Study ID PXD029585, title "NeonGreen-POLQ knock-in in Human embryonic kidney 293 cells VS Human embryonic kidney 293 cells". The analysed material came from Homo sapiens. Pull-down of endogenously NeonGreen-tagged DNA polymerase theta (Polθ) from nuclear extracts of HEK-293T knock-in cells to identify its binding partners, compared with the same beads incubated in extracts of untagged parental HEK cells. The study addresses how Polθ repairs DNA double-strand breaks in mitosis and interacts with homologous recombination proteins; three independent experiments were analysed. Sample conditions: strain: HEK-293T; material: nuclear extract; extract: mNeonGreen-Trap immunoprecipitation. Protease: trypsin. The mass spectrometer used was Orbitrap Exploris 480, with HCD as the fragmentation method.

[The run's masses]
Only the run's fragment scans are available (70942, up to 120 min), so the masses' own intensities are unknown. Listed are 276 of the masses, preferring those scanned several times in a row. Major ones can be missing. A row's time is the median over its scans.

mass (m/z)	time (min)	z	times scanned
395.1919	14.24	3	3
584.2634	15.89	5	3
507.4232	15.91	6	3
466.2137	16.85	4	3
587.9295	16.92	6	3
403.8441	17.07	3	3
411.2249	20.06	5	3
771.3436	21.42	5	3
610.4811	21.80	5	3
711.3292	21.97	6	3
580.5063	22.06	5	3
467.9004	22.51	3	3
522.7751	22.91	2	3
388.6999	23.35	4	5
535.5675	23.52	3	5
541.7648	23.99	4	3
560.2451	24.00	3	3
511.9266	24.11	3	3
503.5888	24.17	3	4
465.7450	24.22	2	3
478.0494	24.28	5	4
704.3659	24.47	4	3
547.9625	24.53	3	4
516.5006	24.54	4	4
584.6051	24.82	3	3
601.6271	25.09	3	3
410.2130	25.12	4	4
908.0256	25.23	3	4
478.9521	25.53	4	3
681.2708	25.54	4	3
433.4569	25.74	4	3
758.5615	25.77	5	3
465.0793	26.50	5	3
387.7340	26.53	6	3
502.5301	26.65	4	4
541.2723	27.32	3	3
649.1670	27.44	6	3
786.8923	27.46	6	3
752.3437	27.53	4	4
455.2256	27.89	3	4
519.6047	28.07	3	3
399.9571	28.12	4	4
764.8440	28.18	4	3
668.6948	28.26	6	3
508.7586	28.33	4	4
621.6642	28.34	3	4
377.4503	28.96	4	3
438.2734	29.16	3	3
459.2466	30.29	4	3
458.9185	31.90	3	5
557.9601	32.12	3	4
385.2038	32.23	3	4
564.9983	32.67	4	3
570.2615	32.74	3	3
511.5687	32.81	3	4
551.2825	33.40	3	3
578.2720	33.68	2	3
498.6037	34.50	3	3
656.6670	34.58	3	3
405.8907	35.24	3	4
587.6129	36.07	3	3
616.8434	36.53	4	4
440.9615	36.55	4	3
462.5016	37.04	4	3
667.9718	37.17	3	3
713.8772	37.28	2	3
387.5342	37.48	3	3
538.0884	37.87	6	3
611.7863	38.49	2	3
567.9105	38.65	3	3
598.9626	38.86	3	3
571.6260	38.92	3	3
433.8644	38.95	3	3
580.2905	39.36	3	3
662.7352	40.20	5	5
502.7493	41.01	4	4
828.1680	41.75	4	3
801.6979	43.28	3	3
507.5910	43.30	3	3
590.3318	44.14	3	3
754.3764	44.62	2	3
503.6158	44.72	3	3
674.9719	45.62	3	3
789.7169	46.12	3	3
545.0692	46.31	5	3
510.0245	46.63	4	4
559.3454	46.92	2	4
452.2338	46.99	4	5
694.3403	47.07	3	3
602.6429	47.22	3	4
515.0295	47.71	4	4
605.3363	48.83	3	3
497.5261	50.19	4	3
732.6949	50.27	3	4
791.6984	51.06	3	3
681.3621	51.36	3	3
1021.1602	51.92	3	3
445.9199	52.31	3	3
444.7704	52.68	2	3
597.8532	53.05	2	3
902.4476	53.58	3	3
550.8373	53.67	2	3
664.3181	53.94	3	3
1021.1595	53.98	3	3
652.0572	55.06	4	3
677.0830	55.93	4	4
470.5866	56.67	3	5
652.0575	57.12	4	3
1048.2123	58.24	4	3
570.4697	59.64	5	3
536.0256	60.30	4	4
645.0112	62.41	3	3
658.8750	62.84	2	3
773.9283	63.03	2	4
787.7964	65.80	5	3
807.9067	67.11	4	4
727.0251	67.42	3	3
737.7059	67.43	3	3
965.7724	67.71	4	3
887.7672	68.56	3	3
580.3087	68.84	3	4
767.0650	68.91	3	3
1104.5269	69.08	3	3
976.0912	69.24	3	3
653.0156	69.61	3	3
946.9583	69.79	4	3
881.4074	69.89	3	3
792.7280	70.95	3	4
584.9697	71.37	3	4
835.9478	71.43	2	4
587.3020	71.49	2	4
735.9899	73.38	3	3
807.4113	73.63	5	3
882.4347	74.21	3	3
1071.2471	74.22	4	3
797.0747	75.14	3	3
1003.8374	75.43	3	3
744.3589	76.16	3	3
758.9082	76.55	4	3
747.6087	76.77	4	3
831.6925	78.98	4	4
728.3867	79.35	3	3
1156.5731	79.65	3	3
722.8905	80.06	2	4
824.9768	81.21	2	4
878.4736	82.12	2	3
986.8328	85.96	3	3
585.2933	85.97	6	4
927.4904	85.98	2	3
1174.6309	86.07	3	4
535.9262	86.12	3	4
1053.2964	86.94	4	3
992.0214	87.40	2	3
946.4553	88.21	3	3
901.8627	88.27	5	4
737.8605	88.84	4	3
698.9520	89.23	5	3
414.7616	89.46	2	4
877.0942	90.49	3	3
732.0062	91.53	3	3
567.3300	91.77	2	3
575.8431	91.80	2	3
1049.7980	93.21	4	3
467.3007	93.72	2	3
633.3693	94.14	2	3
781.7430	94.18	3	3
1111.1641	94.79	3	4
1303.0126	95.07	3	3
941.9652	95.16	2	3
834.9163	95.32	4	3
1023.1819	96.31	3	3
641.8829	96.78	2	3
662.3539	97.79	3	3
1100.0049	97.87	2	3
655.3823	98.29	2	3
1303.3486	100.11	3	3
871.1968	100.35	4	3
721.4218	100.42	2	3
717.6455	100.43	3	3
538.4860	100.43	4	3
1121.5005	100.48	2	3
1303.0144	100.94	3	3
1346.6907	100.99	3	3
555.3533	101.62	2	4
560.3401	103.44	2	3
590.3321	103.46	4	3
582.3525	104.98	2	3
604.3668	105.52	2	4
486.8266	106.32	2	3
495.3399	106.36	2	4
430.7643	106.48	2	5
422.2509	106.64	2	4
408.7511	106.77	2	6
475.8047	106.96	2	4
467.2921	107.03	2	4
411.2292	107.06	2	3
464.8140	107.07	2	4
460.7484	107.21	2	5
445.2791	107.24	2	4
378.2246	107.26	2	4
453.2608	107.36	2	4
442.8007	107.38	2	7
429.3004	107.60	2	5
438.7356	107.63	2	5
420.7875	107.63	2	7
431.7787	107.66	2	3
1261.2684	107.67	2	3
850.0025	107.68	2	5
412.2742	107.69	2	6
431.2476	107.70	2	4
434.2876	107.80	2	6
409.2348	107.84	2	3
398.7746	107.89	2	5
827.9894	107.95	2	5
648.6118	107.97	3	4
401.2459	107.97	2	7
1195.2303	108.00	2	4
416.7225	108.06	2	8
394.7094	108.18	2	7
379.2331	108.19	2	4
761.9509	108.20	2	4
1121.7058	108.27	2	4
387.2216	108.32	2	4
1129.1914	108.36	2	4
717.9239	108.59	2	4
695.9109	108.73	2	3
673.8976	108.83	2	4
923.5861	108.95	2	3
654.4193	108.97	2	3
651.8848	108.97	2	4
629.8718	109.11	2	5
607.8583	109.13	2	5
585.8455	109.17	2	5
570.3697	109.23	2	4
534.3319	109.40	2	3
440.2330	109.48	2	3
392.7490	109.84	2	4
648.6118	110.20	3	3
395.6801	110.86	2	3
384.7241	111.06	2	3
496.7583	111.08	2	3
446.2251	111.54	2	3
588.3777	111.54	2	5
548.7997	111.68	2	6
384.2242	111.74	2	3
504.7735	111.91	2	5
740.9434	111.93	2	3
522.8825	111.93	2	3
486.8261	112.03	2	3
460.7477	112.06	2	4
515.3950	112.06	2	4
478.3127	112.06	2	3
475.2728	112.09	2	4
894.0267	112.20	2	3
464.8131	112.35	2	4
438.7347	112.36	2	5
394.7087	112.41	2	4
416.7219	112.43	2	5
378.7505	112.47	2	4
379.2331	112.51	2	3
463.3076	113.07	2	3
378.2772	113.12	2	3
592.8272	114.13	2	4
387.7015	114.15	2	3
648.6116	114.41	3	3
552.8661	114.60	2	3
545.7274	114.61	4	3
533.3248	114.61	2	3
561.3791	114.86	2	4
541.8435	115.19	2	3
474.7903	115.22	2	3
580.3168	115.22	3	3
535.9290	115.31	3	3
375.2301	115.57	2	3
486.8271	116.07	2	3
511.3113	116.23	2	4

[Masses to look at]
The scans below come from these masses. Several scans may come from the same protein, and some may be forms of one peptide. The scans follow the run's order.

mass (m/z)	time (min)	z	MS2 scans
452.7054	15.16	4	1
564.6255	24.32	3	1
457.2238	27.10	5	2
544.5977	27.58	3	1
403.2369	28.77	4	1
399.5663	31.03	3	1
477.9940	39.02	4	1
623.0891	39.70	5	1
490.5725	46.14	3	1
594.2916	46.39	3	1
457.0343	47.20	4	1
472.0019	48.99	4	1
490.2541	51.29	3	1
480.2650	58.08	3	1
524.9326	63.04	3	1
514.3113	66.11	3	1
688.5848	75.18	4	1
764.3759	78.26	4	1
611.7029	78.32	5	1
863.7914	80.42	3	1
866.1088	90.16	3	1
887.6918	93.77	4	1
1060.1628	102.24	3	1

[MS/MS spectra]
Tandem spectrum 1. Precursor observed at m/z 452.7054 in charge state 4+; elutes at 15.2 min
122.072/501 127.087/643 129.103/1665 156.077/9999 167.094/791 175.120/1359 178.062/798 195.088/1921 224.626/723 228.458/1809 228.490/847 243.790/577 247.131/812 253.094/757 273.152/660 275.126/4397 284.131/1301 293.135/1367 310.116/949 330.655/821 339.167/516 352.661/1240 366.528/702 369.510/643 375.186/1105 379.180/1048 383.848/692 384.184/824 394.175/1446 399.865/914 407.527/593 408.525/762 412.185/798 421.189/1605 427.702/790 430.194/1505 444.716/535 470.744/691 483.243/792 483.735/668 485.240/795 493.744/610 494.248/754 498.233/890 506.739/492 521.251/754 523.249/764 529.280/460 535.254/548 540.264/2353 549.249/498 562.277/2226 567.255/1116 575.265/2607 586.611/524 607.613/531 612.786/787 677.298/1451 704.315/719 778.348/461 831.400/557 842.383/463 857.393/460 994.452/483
Possible sequences: no reliable match

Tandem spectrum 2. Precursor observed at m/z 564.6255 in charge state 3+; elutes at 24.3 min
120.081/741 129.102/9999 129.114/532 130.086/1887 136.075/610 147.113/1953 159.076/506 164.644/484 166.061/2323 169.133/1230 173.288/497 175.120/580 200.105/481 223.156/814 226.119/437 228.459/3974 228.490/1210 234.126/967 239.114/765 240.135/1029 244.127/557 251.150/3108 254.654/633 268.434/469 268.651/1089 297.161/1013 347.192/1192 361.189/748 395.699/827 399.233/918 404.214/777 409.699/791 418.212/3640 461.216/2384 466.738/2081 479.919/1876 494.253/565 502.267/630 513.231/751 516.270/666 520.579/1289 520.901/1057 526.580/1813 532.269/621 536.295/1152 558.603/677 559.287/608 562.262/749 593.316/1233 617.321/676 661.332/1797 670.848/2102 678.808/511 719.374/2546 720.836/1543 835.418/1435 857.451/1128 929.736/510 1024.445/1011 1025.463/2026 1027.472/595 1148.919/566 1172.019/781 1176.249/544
Possible sequences: {"RELHGQNPVVTPCNK": "99%"}
Protein: Cleavage and polyadenylation specificity factor subunit 6 (CPSF6, Q16630)
Explained peaks: y1 = 147.113, y4 = 461.216, y5 = 562.262, y6 = 661.332, y8 = 857.451, b3 = 399.233, b4 = 536.295, b4++ = 268.651, b5 = 593.316, b5++ = 297.161, b6++ = 361.189, b7 = 835.418, b7++ = 418.212, b8++ = 466.738, b9++ = 516.270, y1-H2O = 129.102, y1-NH3 = 130.086, y2-NH3 = 244.127, b7-NH3++ = 409.699, a1 = 129.114

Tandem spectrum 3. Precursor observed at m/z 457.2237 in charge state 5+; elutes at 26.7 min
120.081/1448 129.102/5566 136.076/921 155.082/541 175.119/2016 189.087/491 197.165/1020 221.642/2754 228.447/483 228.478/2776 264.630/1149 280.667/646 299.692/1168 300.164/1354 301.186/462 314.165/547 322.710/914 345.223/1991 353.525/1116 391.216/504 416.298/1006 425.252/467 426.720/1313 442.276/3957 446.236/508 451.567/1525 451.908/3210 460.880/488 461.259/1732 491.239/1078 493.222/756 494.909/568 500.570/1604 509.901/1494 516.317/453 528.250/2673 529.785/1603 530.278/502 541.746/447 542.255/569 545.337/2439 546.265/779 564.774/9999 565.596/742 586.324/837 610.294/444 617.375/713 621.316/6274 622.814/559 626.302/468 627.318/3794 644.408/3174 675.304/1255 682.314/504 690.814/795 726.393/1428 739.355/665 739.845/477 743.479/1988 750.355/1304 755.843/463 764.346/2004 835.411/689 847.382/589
Possible sequences: {"SEKPHDRDRDGSFPSEPGLR": "90%"}
Protein: Cdc42 effector protein 1 (CDC42EP1, Q00587)
Explained peaks: y1 = 175.119, y3 = 345.223, y4 = 442.276, y4++ = 221.642, b12++ = 690.814, b12+++ = 460.880, b13++ = 764.346, b13+++ = 509.901, b14+++ = 542.255, y4-NH3 = 425.252, b13-NH3++ = 755.843, b15-H2O++ = 847.382, a2 = 189.087, immonium F = 120.081

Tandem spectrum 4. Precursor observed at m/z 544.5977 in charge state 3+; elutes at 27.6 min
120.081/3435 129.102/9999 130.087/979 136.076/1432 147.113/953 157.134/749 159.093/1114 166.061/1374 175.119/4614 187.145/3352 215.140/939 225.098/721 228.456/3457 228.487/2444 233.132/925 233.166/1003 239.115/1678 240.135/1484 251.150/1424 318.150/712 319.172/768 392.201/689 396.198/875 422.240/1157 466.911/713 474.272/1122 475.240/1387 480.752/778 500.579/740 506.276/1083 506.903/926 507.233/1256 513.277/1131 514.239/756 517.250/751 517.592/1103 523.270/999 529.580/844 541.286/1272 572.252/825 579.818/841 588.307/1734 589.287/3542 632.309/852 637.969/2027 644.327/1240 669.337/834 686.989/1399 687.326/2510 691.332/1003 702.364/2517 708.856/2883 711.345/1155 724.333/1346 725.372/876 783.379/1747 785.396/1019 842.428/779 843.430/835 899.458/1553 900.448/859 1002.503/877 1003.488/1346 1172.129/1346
Possible sequences: {"QRQQQGGM[Oxidation]INWNR": "99%"}
Protein: Ubiquitin-associated domain-containing protein 2 (UBAC2, Q8NBM4)
Explained peaks: y1 = 175.119, y3 = 475.240, y4 = 589.287, y5 = 702.364, b4 = 541.286, b5 = 669.337, b7 = 783.379, b7++ = 392.201, y4-NH3 = 572.252, y7-CH4SO = 842.428, b3-NH3 = 396.198, b4-H2O = 523.270, internal GM[Oxidation]I = 318.150, immonium W = 159.093, y7-CH4SO isotope = 843.430

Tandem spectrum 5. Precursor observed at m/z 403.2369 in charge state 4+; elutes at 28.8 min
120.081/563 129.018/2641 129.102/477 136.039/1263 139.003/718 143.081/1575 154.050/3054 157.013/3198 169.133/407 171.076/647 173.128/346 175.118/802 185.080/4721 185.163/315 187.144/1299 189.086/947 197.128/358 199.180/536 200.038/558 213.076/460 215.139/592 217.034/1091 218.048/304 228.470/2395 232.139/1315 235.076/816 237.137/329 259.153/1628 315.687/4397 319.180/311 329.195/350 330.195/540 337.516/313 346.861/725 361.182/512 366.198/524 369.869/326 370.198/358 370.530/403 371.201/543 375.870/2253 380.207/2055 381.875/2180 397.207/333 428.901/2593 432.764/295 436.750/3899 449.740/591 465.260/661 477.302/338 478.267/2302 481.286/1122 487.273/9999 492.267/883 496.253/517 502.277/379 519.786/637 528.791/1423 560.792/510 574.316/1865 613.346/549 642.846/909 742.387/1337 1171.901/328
Possible sequences: {"LLVHGEPVIRPHSR": "90%"}
Protein: Sterol regulatory element-binding protein 2 (SREBF2, Q12772)
Explained peaks: y1 = 175.118, y4 = 496.253, y7++ = 432.764, y8++ = 481.286, y10++ = 574.316, y11++ = 642.846, y11+++ = 428.901, a2 = 199.180

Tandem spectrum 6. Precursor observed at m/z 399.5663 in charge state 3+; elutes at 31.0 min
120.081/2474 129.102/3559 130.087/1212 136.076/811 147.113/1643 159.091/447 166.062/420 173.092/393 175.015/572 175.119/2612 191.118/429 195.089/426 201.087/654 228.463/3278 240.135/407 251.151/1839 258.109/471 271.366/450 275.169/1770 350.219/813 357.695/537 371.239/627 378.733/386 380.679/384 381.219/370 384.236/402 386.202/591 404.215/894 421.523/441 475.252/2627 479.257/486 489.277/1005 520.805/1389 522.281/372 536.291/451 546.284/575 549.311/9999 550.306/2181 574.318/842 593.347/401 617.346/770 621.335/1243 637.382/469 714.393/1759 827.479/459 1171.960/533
Possible sequences: {"VGGRLPGAGGSLR": "99%"}
Protein: Transmembrane protein 131-like (TMEM131L, A2VDJ0)
Explained peaks: y1 = 175.119, y5 = 489.277, y7 = 617.346, y8 = 714.393, y8++ = 357.695, y9 = 827.479, y11++ = 520.805, y12++ = 549.311, b7 = 637.382, a2 = 129.102, internal GGRL = 384.236
Probable co-eluting peptide: LHVEAAVAEGAK (3+, m/z 398.89): y1 = 147.113, b2 = 251.151, b3 = 350.219, y4 = 404.215, y5 = 475.252, y6 = 574.318, b6 = 621.335

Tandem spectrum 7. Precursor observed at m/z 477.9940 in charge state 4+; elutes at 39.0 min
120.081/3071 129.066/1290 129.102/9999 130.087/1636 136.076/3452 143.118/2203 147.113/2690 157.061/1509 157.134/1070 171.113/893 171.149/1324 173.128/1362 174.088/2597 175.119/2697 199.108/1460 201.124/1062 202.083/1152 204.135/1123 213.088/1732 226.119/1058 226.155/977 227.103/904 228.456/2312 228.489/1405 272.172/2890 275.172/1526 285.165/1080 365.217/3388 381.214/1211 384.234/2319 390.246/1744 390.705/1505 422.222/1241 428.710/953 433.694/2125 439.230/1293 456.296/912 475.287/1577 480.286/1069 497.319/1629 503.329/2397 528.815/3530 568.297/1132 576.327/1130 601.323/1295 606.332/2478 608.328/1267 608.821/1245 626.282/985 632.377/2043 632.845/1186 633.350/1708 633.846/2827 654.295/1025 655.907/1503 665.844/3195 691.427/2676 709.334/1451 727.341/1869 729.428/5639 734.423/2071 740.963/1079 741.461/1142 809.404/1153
Possible sequences: {"NSPQYHQPDLPEISRK": "90%"}
Protein: Transmembrane protein 131-like (TMEM131L, A2VDJ0)
Explained peaks: y1 = 147.113, y3 = 390.246, y4 = 503.329, y5 = 632.377, y6 = 729.428, y6++ = 365.217, b2 = 202.083, y1-H2O = 129.102, y1-NH3 = 130.087, a2 = 174.088, immonium Y = 136.076
Probable co-eluting peptide: RQVLEGEEIAYK (3+, m/z 478.92): b2 = 285.165, y3 = 381.214, b3 = 384.234, b4 = 497.319, y7 = 809.404

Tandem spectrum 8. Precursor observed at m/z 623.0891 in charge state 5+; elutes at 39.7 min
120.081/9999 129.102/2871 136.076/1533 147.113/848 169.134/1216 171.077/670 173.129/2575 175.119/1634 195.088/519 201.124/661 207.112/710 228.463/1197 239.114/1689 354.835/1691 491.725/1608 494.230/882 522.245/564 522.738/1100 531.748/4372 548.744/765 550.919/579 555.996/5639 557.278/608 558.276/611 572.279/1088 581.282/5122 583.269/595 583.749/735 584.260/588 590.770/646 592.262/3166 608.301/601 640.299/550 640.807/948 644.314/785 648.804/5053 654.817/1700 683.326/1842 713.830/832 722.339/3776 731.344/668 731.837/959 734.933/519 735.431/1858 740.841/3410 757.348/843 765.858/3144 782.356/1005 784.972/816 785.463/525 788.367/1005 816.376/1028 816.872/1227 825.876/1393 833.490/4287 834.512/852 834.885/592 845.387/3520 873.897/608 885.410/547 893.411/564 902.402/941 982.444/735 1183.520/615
Possible sequences: {"HTMHVGR[Methyl]GGDVFGDTSFLSNHGGSSGSTHR": "80%"}
Protein: Cdc42 effector protein 1 (CDC42EP1, Q00587), if the peptide is right
Explained peaks: y1 = 175.119, y5 = 557.278, y6 = 644.314, y7 = 731.344, y8 = 788.367, y9 = 845.387, y10 = 982.444, y10++ = 491.725, y11++ = 548.744, y12 = 1183.520, y12++ = 592.262, y13++ = 648.804, y14++ = 722.339, y15++ = 765.858, y16++ = 816.376, y17++ = 873.897, y18++ = 902.402, b2 = 239.114, b10++ = 531.748, b10+++ = 354.835, b11++ = 581.282, b12++ = 654.817, b13++ = 683.326, b14++ = 740.841, b14+++ = 494.230, b16++ = 834.885, y12-NH3++ = 583.749, y13-NH3++ = 640.299, y14-NH3++ = 713.830, y15-NH3++ = 757.348, b10-H2O++ = 522.738, b11-H2O++ = 572.279, b14-H2O++ = 731.837, b15-H2O++ = 782.356, b16-H2O++ = 825.876, internal LS-CO = 173.129, internal HG = 195.088, internal LS = 201.124, immonium F = 120.081, y16++ isotope = 816.872

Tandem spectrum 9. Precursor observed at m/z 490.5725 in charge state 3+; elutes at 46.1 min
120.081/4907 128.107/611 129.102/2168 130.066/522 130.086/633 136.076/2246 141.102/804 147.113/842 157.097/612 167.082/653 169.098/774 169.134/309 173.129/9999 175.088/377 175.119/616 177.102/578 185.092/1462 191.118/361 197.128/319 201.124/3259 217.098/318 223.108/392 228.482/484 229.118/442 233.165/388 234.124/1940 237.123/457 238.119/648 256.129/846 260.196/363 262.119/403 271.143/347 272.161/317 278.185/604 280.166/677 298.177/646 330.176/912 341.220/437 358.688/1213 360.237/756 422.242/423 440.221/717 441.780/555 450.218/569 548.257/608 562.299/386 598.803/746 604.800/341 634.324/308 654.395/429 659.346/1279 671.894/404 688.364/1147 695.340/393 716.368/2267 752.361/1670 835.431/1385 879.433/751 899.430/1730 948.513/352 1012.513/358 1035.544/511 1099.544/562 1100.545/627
Possible sequences: {"NFLDTYGPSDKGR": "99%"}
Protein: Transmembrane protein 131-like (TMEM131L, A2VDJ0)
Explained peaks: y1 = 175.119, y3 = 360.237, y5 = 562.299, y6 = 659.346, y6++ = 330.176, y7 = 716.368, y7++ = 358.688, y8 = 879.433, y8++ = 440.221, y10++ = 548.257, y11++ = 604.800, b2 = 262.119, a2 = 234.124, immonium F = 120.081, immonium Y = 136.076

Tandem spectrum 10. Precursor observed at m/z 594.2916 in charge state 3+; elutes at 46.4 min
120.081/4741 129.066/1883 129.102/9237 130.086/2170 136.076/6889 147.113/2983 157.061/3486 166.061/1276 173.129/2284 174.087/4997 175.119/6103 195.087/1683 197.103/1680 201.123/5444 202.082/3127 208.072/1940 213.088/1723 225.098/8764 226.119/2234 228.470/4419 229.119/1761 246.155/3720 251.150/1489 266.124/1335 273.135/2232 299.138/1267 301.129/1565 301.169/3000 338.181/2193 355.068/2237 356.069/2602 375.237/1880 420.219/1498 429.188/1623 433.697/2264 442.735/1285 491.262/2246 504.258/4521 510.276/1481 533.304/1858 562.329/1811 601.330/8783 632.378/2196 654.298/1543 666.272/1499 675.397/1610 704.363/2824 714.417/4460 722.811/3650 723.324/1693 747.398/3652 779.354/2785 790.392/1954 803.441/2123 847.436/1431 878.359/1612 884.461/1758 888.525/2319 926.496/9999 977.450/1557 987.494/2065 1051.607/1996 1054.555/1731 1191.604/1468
Relative to scan 7, this peptide measures about 128.09 Da lighter. Recurring here: that scan's b2. Shifted by that mass, divided by the ion's charge: that scan's y4 to 375.237 (y3 here), y6 to 601.330 (y5 here), y6++ to 301.169 (y5++ here).
Possible sequences: {"NSPQYHQPDLPEISR": "99%"}
Protein: Transmembrane protein 131-like (TMEM131L, A2VDJ0)
Explained peaks: y1 = 175.119, y3 = 375.237, y5 = 601.330, y5++ = 301.169, y6 = 714.417, y8 = 926.496, y9 = 1054.555, y10 = 1191.604, y13++ = 790.392, b2 = 202.082, b3 = 299.138, a2 = 174.087, internal QYH = 429.188, internal PQYHQ = 654.298, immonium Y = 136.076

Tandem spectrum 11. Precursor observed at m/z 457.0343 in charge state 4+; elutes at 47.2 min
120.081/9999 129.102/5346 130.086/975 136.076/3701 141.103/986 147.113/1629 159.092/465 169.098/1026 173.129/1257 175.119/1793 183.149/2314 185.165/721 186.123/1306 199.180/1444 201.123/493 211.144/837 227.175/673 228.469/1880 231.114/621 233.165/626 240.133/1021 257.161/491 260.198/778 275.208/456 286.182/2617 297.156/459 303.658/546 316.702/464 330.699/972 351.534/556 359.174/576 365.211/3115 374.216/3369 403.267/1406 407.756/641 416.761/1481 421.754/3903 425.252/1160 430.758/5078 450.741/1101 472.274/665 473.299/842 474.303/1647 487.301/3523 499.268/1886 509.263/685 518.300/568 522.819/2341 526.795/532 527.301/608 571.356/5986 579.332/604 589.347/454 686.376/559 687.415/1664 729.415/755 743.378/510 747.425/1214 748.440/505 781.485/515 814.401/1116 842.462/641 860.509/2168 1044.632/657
Possible sequences: {"RVHGPLSLLAPLPAAGKK": "99%"}
Protein: Zinc finger protein 579 (ZNF579, Q8NAF0)
Explained peaks: y1 = 147.113, y2 = 275.208, y4 = 403.267, y5 = 474.303, y6 = 571.356, y6++ = 286.182, y8 = 781.485, b6++ = 330.699, b7 = 747.425, b7++ = 374.216, b8 = 860.509, b8++ = 430.758, b9++ = 487.301, b10 = 1044.632, b10++ = 522.819, y1-H2O = 129.102, y1-NH3 = 130.086, b2-NH3++ = 120.081, b7-H2O = 729.415, b7-H2O++ = 365.211, b8-H2O++ = 421.754, internal AP-CO = 141.103, internal AP = 169.098, internal LS-CO = 173.129, internal PL-CO = 183.149, internal GK = 186.123, internal LL-CO = 199.180, internal LS = 201.123, internal PL = 211.144, internal LL = 227.175, internal PAA = 240.133, internal AGK = 257.161, internal PAAG = 297.156, internal PAAGK = 425.252

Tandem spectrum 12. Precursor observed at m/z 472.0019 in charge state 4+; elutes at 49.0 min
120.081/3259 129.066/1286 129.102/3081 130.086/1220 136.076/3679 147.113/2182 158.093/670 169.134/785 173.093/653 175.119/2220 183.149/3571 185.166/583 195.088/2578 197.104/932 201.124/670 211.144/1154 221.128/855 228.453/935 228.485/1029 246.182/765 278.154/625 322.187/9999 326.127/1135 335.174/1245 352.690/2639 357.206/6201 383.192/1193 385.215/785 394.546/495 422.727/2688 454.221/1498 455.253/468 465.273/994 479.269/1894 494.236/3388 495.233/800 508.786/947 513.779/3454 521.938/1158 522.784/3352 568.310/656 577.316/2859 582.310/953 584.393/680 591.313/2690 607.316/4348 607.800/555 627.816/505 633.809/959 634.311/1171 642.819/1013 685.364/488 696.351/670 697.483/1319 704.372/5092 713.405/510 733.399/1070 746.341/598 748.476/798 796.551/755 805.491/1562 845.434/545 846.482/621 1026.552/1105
Possible sequences: {"RRLTADMISHPLGDFR": "99%"}
Protein: Cdc42 effector protein 1 (CDC42EP1, Q00587)
Explained peaks: y1 = 175.119, y2 = 322.187, y4 = 494.236, y5 = 607.316, y6 = 704.372, y6++ = 352.690, b6 = 713.405, b6++ = 357.206, b7++ = 422.727, b8++ = 479.269, b9++ = 522.784, b10++ = 591.313, b10+++ = 394.546, b14+++ = 521.938, y1-NH3 = 158.093, b9-H2O = 1026.552, b9-H2O++ = 513.779, b10-H2O++ = 582.310, internal TA = 173.093, internal PL-CO = 183.149, internal IS = 201.124, internal PL = 211.144, internal PLGD = 383.192, immonium F = 120.081

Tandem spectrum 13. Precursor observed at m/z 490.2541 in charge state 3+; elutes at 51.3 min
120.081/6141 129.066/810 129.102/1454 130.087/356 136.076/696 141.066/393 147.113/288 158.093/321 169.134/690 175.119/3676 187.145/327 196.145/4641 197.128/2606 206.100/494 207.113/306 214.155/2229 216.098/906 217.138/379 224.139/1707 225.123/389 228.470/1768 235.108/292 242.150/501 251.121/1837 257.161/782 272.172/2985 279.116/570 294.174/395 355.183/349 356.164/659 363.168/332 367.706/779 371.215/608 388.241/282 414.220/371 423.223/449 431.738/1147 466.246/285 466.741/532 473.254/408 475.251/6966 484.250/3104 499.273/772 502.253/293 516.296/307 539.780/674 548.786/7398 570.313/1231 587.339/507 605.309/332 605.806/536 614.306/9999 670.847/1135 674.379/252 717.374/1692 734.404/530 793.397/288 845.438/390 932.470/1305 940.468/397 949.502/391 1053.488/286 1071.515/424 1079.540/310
Possible sequences: {"QLMFSQFAQGRR": "99%"}
Protein: Ubiquitin-associated domain-containing protein 2 (UBAC2, Q8NBM4)
Explained peaks: y1 = 175.119, y3 = 388.241, y4 = 516.296, y5 = 587.339, y5++ = 294.174, y6 = 734.404, y6++ = 367.706, y7++ = 431.738, y8 = 949.502, y8++ = 475.251, y9++ = 548.786, y10++ = 614.306, y11++ = 670.847, b2 = 242.150, y1-NH3 = 158.093, y3-NH3 = 371.215, y4-NH3 = 499.273, y5-NH3 = 570.313, y6-NH3 = 717.374, y7-NH3 = 845.438, y7-NH3++ = 423.223, y8-NH3 = 932.470, y8-H2O++ = 466.246, y8-NH3++ = 466.741, y9-NH3 = 1079.540, y9-H2O++ = 539.780, b2-H2O = 224.139, b2-NH3 = 225.123, b3-H2O = 355.183, b3-NH3 = 356.164, b4-H2O = 502.253, a2 = 214.155, parent-H2O+++ = 484.250, internal FS-CO = 207.113, internal SQ = 216.098, internal FS = 235.108, internal MF-CO = 251.121, internal MF = 279.116, internal FSQ = 363.168, immonium F = 120.081

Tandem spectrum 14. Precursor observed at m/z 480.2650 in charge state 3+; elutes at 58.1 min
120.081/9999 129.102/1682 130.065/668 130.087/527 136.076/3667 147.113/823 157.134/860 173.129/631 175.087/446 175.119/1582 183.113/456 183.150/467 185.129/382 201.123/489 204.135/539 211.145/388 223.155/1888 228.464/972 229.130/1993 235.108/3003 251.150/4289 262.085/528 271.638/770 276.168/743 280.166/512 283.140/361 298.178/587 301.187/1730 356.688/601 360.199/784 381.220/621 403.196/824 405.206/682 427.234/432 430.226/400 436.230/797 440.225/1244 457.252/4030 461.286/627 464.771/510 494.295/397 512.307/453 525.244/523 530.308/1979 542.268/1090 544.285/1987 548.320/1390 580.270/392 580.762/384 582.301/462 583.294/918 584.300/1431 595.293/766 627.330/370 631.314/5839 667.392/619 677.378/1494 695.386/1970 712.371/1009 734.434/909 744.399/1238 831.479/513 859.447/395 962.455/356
Possible sequences: {"HLPLSFLSSPGQR": "99%"}
Protein: Sterol regulatory element-binding protein 2 (SREBF2, Q12772)
Explained peaks: y1 = 175.119, y3 = 360.199, y4 = 457.252, y4++ = 229.130, y5 = 544.285, y6 = 631.314, y7 = 744.399, b2 = 251.150, b4 = 461.286, b5 = 548.320, b6 = 695.386, y4-NH3 = 440.225, b5-H2O = 530.308, b6-H2O = 677.378, a2 = 223.155, a6 = 667.392, internal LS-CO = 173.129, internal LS-H2O = 183.113, internal LP-CO = 183.150, internal LS = 201.123, internal LP = 211.145, internal SF = 235.108, internal PLS-H2O = 280.166, internal PGQ = 283.140, internal PLS = 298.178, immonium F = 120.081

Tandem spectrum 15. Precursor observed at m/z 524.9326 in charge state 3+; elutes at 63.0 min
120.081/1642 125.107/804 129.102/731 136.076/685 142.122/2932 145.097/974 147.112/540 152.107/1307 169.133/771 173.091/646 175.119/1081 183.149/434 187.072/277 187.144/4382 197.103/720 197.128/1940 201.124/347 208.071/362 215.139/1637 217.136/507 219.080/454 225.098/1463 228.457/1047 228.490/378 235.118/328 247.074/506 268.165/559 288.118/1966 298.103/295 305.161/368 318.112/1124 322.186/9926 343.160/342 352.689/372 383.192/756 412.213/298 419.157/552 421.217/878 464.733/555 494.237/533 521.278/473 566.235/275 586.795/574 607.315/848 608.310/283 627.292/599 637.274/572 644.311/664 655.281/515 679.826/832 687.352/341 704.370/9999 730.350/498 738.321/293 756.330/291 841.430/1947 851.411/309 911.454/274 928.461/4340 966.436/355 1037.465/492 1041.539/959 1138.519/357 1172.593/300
Compared with scan 12, this peptide measures about 312.20 Da lighter. The peaks in common include that scan's y1, y2, y4, y5, y6 and y6++.
Possible sequences: {"LTADMISHPLGDFR": "99%"}
Protein: Cdc42 effector protein 1 (CDC42EP1, Q00587)
Explained peaks: y1 = 175.119, y2 = 322.186, y4 = 494.237, y5 = 607.315, y6 = 704.370, y6++ = 352.689, y7 = 841.430, y7++ = 421.217, y8 = 928.461, y8++ = 464.733, y9 = 1041.539, y9++ = 521.278, y10 = 1172.593, y10++ = 586.795, y11++ = 644.311, y12++ = 679.826, y13++ = 730.350, b2 = 215.139, y2-NH3 = 305.161, y6-NH3 = 687.352, y7-H2O++ = 412.213, b2-H2O = 197.128, b3-H2O = 268.165, b4-H2O = 383.192, b8-H2O = 851.411, a2 = 187.144, internal TA-CO = 145.097, internal TA = 173.091, internal AD = 187.072, internal SH-CO = 197.103, internal IS = 201.124, internal DM-CO = 219.080, internal SH = 225.098, internal HP = 235.118, internal DM = 247.074, internal TAD = 288.118, internal ADM = 318.112, internal TADM = 419.157, immonium F = 120.081

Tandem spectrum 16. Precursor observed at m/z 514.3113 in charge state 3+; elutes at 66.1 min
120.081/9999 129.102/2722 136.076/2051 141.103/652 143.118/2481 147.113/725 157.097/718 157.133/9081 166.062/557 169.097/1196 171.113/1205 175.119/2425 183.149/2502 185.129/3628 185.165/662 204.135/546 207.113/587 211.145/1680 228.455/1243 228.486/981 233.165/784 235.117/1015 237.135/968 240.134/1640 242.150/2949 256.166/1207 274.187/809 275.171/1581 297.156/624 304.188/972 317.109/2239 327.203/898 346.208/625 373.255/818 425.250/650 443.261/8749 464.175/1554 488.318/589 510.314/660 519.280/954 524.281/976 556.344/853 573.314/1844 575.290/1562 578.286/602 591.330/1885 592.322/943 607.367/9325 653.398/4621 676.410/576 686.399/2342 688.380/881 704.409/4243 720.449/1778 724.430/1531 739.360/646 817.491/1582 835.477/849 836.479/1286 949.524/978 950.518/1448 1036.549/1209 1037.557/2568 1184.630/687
Possible sequences: {"VHGPLSLLAPLPAAGK": "99%"}
Protein: Zinc finger protein 579 (ZNF579, Q8NAF0)
Explained peaks: y1 = 147.113, y2 = 204.135, y3 = 275.171, y4 = 346.208, y5 = 443.261, y6 = 556.344, y7 = 653.398, y7++ = 327.203, y8 = 724.430, b2 = 237.135, b6 = 591.330, b7 = 704.409, b8 = 817.491, y1-H2O = 129.102, y11-H2O++ = 510.314, b6-H2O = 573.314, b7-H2O = 686.399, a7 = 676.410, internal PAA = 240.134, internal PAAG = 297.156
Probable co-eluting peptide: ALGLFSNDIPHVVR (3+, m/z 513.29): y1 = 175.119, b2 = 185.129, b3 = 242.150, y2 = 274.187, y3 = 373.255, y5 = 607.367, y6 = 720.449, y7 = 835.477, y8 = 949.524, y9 = 1036.549

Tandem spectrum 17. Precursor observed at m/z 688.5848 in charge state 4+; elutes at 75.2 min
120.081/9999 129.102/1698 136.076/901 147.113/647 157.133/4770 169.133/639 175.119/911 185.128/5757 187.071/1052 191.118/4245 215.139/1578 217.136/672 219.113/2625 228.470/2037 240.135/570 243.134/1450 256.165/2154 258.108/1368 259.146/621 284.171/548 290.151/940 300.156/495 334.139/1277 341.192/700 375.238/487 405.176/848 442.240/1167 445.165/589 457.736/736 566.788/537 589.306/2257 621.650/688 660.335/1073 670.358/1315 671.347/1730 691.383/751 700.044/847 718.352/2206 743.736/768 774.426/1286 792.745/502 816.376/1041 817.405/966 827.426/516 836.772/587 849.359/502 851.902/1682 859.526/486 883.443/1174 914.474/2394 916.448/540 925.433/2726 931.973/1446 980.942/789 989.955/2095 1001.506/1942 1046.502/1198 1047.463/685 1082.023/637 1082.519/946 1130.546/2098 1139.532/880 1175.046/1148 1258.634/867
Possible sequences: {"LAAFADALEFADEEKESPVEFTGHK": "99%"}
Protein: Polynucleotide 5'-hydroxyl-kinase NOL9 (NOL9, Q5SY16)
Explained peaks: y1 = 147.113, y2 = 284.171, y3 = 341.192, y4 = 442.240, y6 = 718.352, y8 = 914.474, y8++ = 457.736, y9 = 1001.506, y10 = 1130.546, y11 = 1258.634, y14++ = 816.376, y15++ = 851.902, y16++ = 925.433, y17++ = 989.955, y18++ = 1046.502, y20++ = 1139.532, y21++ = 1175.046, b2 = 185.128, b3 = 256.165, b6 = 589.306, b7 = 660.335, b20++ = 1082.023, y1-H2O = 129.102, y17-H2O++ = 980.942, a2 = 157.133, internal AD = 187.071, internal AF-CO = 191.118, internal LE-CO = 215.139, internal AF = 219.113, internal LE = 243.134, internal ADA = 258.108, internal AAF = 290.151, internal DAL = 300.156, internal FAD = 334.139, internal AFAD = 405.176, immonium F = 120.081, b20++ isotope = 1082.519

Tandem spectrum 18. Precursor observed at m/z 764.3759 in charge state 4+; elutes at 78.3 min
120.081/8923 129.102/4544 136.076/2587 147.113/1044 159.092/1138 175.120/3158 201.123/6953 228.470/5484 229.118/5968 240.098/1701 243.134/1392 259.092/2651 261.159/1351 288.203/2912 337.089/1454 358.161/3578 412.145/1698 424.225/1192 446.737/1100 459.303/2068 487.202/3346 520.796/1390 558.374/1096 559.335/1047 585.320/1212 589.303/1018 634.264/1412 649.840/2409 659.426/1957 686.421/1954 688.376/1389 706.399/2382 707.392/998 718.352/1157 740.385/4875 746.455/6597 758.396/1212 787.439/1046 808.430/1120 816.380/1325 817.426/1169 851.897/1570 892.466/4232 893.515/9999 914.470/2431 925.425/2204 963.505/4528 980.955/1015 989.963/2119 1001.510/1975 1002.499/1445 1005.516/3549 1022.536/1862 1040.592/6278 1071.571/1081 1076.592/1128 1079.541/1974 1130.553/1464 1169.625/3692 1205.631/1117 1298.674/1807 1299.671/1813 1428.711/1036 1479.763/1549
Against scan 17, the neutral mass is about 303.16 Da heavier. Recurring here: scan 17's y6, y8, y9, y10, y14++, y15++, y16++ and y17++. Shifted by that mass: that scan's b3 to 559.335 (b5 here), b6 to 892.466 (b8 here), b7 to 963.505 (b9 here).
Possible sequences: {"FRLAAFADALEFADEEKESPVEFTGHK": "99%"}
Protein: Polynucleotide 5'-hydroxyl-kinase NOL9 (NOL9, Q5SY16)
Explained peaks: y1 = 147.113, y5 = 589.303, y6 = 718.352, y7 = 817.426, y8 = 914.470, y9 = 1001.510, y10 = 1130.553, y14++ = 816.380, y15++ = 851.897, y16++ = 925.425, y17++ = 989.963, b5 = 559.335, b6 = 706.399, b8 = 892.466, b8++ = 446.737, b9 = 963.505, b10 = 1076.592, b11 = 1205.631, y1-H2O = 129.102, y4-H2O = 424.225, y17-H2O++ = 980.955, immonium F = 120.081

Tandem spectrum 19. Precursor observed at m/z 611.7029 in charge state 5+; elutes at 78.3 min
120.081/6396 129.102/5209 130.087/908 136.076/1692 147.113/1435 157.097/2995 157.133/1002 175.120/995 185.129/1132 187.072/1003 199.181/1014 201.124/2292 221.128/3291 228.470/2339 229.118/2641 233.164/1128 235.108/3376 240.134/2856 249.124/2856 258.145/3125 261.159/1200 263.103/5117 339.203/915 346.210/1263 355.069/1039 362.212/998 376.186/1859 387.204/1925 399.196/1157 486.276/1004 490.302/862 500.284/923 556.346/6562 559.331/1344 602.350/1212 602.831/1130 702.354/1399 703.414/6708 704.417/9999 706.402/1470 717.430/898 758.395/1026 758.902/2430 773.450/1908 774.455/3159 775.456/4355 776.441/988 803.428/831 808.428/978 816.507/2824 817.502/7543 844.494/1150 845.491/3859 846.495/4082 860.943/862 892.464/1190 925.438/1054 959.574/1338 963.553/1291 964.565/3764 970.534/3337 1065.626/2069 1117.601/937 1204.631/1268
Same neutral mass as scan 18, at another charge and at about the same time. The peaks in common include scan 18's b5, b6, b8, y1 and y16++.
Possible sequences: {"FRLAAFADALEFADEEKESPVEFTGHK": "60%"}
Protein: Polynucleotide 5'-hydroxyl-kinase NOL9 (NOL9, Q5SY16), if the peptide is right
Explained peaks: y1 = 147.113, y16++ = 925.438, b5 = 559.331, b6 = 706.402, b8 = 892.464, y1-H2O = 129.102, y1-NH3 = 130.087, immonium F = 120.081

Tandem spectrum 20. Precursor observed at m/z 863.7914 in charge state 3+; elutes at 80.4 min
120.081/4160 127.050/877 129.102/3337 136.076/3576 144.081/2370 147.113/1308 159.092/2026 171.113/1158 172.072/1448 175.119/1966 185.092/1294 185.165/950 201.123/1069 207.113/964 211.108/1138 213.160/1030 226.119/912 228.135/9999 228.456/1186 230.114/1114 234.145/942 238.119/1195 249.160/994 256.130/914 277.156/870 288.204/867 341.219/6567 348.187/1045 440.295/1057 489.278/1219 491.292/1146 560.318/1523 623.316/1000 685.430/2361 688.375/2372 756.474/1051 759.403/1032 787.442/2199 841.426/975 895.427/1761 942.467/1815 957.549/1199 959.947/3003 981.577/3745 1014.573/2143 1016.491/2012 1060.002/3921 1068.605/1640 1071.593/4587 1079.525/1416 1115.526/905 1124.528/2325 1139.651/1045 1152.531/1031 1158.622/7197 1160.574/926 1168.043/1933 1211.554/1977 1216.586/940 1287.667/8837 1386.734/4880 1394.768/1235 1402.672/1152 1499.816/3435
Possible sequences: {"SFTQVTLPSFSPSAASPQAPTLQVK": "90%"}
Protein: Sterol regulatory element-binding protein 2 (SREBF2, Q12772)
Explained peaks: y1 = 147.113, y6 = 685.430, y7 = 756.474, y9 = 981.577, y9++ = 491.292, y10 = 1068.605, y11 = 1139.651, y14 = 1394.768, y1-H2O = 129.102, b7-H2O = 759.403, a2 = 207.113, immonium F = 120.081

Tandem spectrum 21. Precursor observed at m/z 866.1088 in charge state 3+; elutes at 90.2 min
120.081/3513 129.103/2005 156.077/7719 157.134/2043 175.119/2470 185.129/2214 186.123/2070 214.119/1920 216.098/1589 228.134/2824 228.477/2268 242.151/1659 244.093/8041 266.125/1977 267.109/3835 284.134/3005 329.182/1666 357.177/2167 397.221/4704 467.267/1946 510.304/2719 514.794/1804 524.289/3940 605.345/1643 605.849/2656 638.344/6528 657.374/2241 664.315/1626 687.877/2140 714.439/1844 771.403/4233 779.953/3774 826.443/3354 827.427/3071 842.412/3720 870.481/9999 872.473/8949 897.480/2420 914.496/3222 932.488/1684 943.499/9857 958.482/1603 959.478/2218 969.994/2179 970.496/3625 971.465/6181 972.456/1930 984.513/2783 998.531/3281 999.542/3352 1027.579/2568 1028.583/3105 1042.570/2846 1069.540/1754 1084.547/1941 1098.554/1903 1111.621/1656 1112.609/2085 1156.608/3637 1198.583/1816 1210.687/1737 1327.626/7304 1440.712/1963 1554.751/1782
Possible sequences: {"GDALEALRASNNDLNVATNFLLQH": "99%"}
Protein: Ubiquitin-associated domain-containing protein 2 (UBAC2, Q8NBM4)
Explained peaks: y1 = 156.077, y2 = 284.134, y3 = 397.221, y4 = 510.304, y5 = 657.374, y8 = 943.499, y9 = 1042.570, y10 = 1156.608, b3 = 244.093, b4 = 357.177, b8 = 826.443, b9 = 897.480, b10 = 984.513, b11 = 1098.554, b13 = 1327.626, b13++ = 664.315, b14 = 1440.712, b15 = 1554.751, y2-H2O = 266.125, y2-NH3 = 267.109, a3 = 216.098, a4 = 329.182, internal AL-CO = 157.134, internal AL = 185.129, internal NV-CO = 186.123, internal NV = 214.119, internal LN = 228.134, internal LQ = 242.151, immonium F = 120.081

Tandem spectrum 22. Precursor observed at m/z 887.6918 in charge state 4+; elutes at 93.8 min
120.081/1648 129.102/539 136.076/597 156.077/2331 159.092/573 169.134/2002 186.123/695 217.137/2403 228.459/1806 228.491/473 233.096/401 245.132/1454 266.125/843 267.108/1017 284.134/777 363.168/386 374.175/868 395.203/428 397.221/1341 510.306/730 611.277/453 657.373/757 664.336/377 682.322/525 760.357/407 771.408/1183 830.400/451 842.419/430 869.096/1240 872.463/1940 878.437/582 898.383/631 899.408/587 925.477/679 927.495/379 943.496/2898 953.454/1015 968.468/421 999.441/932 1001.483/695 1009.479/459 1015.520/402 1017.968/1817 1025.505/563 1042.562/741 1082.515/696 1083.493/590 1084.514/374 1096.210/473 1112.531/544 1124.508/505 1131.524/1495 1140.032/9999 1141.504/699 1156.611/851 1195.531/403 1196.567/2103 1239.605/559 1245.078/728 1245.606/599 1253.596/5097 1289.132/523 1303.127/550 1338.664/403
Compared with scan 21, this peptide measures about 951.43 Da heavier. Shared peaks include that scan's y1, y2, y3, y4, y5, y8, y9 and y10. Shifted by that mass, divided by the ion's charge: scan 21's b3 to 1195.531 (b11 here), b13++ to 1140.032 (b21++ here).
Possible sequences: {"LMEMGFSRGDALEALRASNNDLNVATNFLLQH": "99%"}
Protein: Ubiquitin-associated domain-containing protein 2 (UBAC2, Q8NBM4)
Explained peaks: y1 = 156.077, y2 = 284.134, y3 = 397.221, y4 = 510.306, y5 = 657.373, y6 = 771.408, y7 = 872.463, y8 = 943.496, y9 = 1042.562, y10 = 1156.611, b2 = 245.132, b3 = 374.175, b9 = 1009.479, b10 = 1124.508, b11 = 1195.531, b18++ = 968.468, b19++ = 1025.505, b20++ = 1082.515, b21++ = 1140.032, b21+++ = 760.357, b22++ = 1196.567, b23++ = 1253.596, b24++ = 1303.127, b24+++ = 869.096, b25++ = 1338.664, y2-H2O = 266.125, y2-NH3 = 267.108, y8-H2O = 925.477, b21-NH3++ = 1131.524, b23-NH3++ = 1245.078, a2 = 217.137, internal TNF = 363.168, immonium F = 120.081

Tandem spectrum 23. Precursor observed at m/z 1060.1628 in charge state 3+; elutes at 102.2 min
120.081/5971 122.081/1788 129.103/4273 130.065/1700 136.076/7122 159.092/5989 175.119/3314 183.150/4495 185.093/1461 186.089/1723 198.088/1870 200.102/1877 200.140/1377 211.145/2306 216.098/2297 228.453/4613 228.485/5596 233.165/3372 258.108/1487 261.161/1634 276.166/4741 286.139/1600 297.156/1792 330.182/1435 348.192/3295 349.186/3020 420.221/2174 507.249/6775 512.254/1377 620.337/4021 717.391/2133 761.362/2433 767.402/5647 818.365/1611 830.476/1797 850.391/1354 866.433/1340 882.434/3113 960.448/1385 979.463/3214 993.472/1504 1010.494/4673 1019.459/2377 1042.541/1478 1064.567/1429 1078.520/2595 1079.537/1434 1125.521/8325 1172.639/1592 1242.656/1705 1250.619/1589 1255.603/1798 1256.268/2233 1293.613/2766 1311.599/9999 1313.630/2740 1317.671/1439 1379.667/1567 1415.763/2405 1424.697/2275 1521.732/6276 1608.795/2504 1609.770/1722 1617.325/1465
Possible sequences: {"FLSMLEEEVYSQNSPIWDQDFLSASSR": "99%"}
Protein: Histone acetyltransferase KAT2B (KAT2B, Q92831)
Explained peaks: y1 = 175.119, y3 = 349.186, y4 = 420.221, y5 = 507.249, y6 = 620.337, y7 = 767.402, y8 = 882.434, y9 = 1010.494, y10 = 1125.521, y11 = 1311.599, y12 = 1424.697, y13 = 1521.732, y13++ = 761.362, y14 = 1608.795, b2 = 261.161, b3 = 348.192, b7 = 850.391, b8 = 979.463, b9 = 1078.520, y9-NH3 = 993.472, y17-H2O++ = 960.448, b3-H2O = 330.182, a2 = 233.165, internal PI-CO = 183.150, internal SP = 185.093, internal SQ-H2O = 198.088, internal PI = 211.145, internal SQ = 216.098, internal PIWD = 512.254, immonium F = 120.081, immonium Y = 136.076, immonium W = 159.092

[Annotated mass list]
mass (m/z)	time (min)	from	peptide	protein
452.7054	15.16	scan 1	not assigned	-
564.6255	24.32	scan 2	RELHGQNPVVTPCNK	CPSF6
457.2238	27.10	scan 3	SEKPHDRDRDGSFPSEPGLR	CDC42EP1
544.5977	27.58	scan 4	QRQQQGGM[Oxidation]INWNR	UBAC2
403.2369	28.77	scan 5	LLVHGEPVIRPHSR	SREBF2
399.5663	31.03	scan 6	VGGRLPGAGGSLR	TMEM131L
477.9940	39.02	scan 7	NSPQYHQPDLPEISRK	TMEM131L
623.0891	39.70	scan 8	HTMHVGR[Methyl]GGDVFGDTSFLSNHGGSSGSTHR (uncertain)	CDC42EP1, if the peptide is right
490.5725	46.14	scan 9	NFLDTYGPSDKGR	TMEM131L
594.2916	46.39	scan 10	NSPQYHQPDLPEISR	TMEM131L
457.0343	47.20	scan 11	RVHGPLSLLAPLPAAGKK	ZNF579
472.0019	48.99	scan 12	RRLTADMISHPLGDFR	CDC42EP1
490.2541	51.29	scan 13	QLMFSQFAQGRR	UBAC2
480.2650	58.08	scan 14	HLPLSFLSSPGQR	SREBF2
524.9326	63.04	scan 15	LTADMISHPLGDFR	CDC42EP1
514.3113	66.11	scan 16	VHGPLSLLAPLPAAGK	ZNF579
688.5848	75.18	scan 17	LAAFADALEFADEEKESPVEFTGHK	NOL9
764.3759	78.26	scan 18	FRLAAFADALEFADEEKESPVEFTGHK	NOL9
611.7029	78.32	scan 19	FRLAAFADALEFADEEKESPVEFTGHK (uncertain)	NOL9, if the peptide is right
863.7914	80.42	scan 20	SFTQVTLPSFSPSAASPQAPTLQVK	SREBF2
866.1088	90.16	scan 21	GDALEALRASNNDLNVATNFLLQH	UBAC2
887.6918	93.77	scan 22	LMEMGFSRGDALEALRASNNDLNVATNFLLQH	UBAC2
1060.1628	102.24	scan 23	FLSMLEEEVYSQNSPIWDQDFLSASSR	KAT2B

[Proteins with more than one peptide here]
- Scans 3, 12 and 15: 3 peptides of Cdc42 effector protein 1 (CDC42EP1, Q00587). These scans cover residues 31-46 and 169-188 of its 391 residues. Scan 8 may belong here too.
- Scans 4, 13, 21 and 22: 4 peptides of Ubiquitin-associated domain-containing protein 2 (UBAC2, Q8NBM4). These scans cover residues 253-277 and 313-344 of its 344 residues.
- Scans 5, 14 and 20: 3 peptides of Sterol regulatory element-binding protein 2 (SREBF2, Q12772). These scans cover residues 91-115, 556-569 and 1090-1102 of its 1141 residues.
- Scans 6, 7, 9 and 10: 4 peptides of Transmembrane protein 131-like (TMEM131L, A2VDJ0). These scans cover residues 729-741, 934-946 and 1121-1136 of its 1609 residues.
- Scans 11 and 16: 2 peptides of Zinc finger protein 579 (ZNF579, Q8NAF0). These scans cover residues 318-335 of its 562 residues.
- Scans 17 and 18: 2 peptides of Polynucleotide 5'-hydroxyl-kinase NOL9 (NOL9, Q5SY16). These scans cover residues 469-495 of its 702 residues. Scan 19 may belong here too.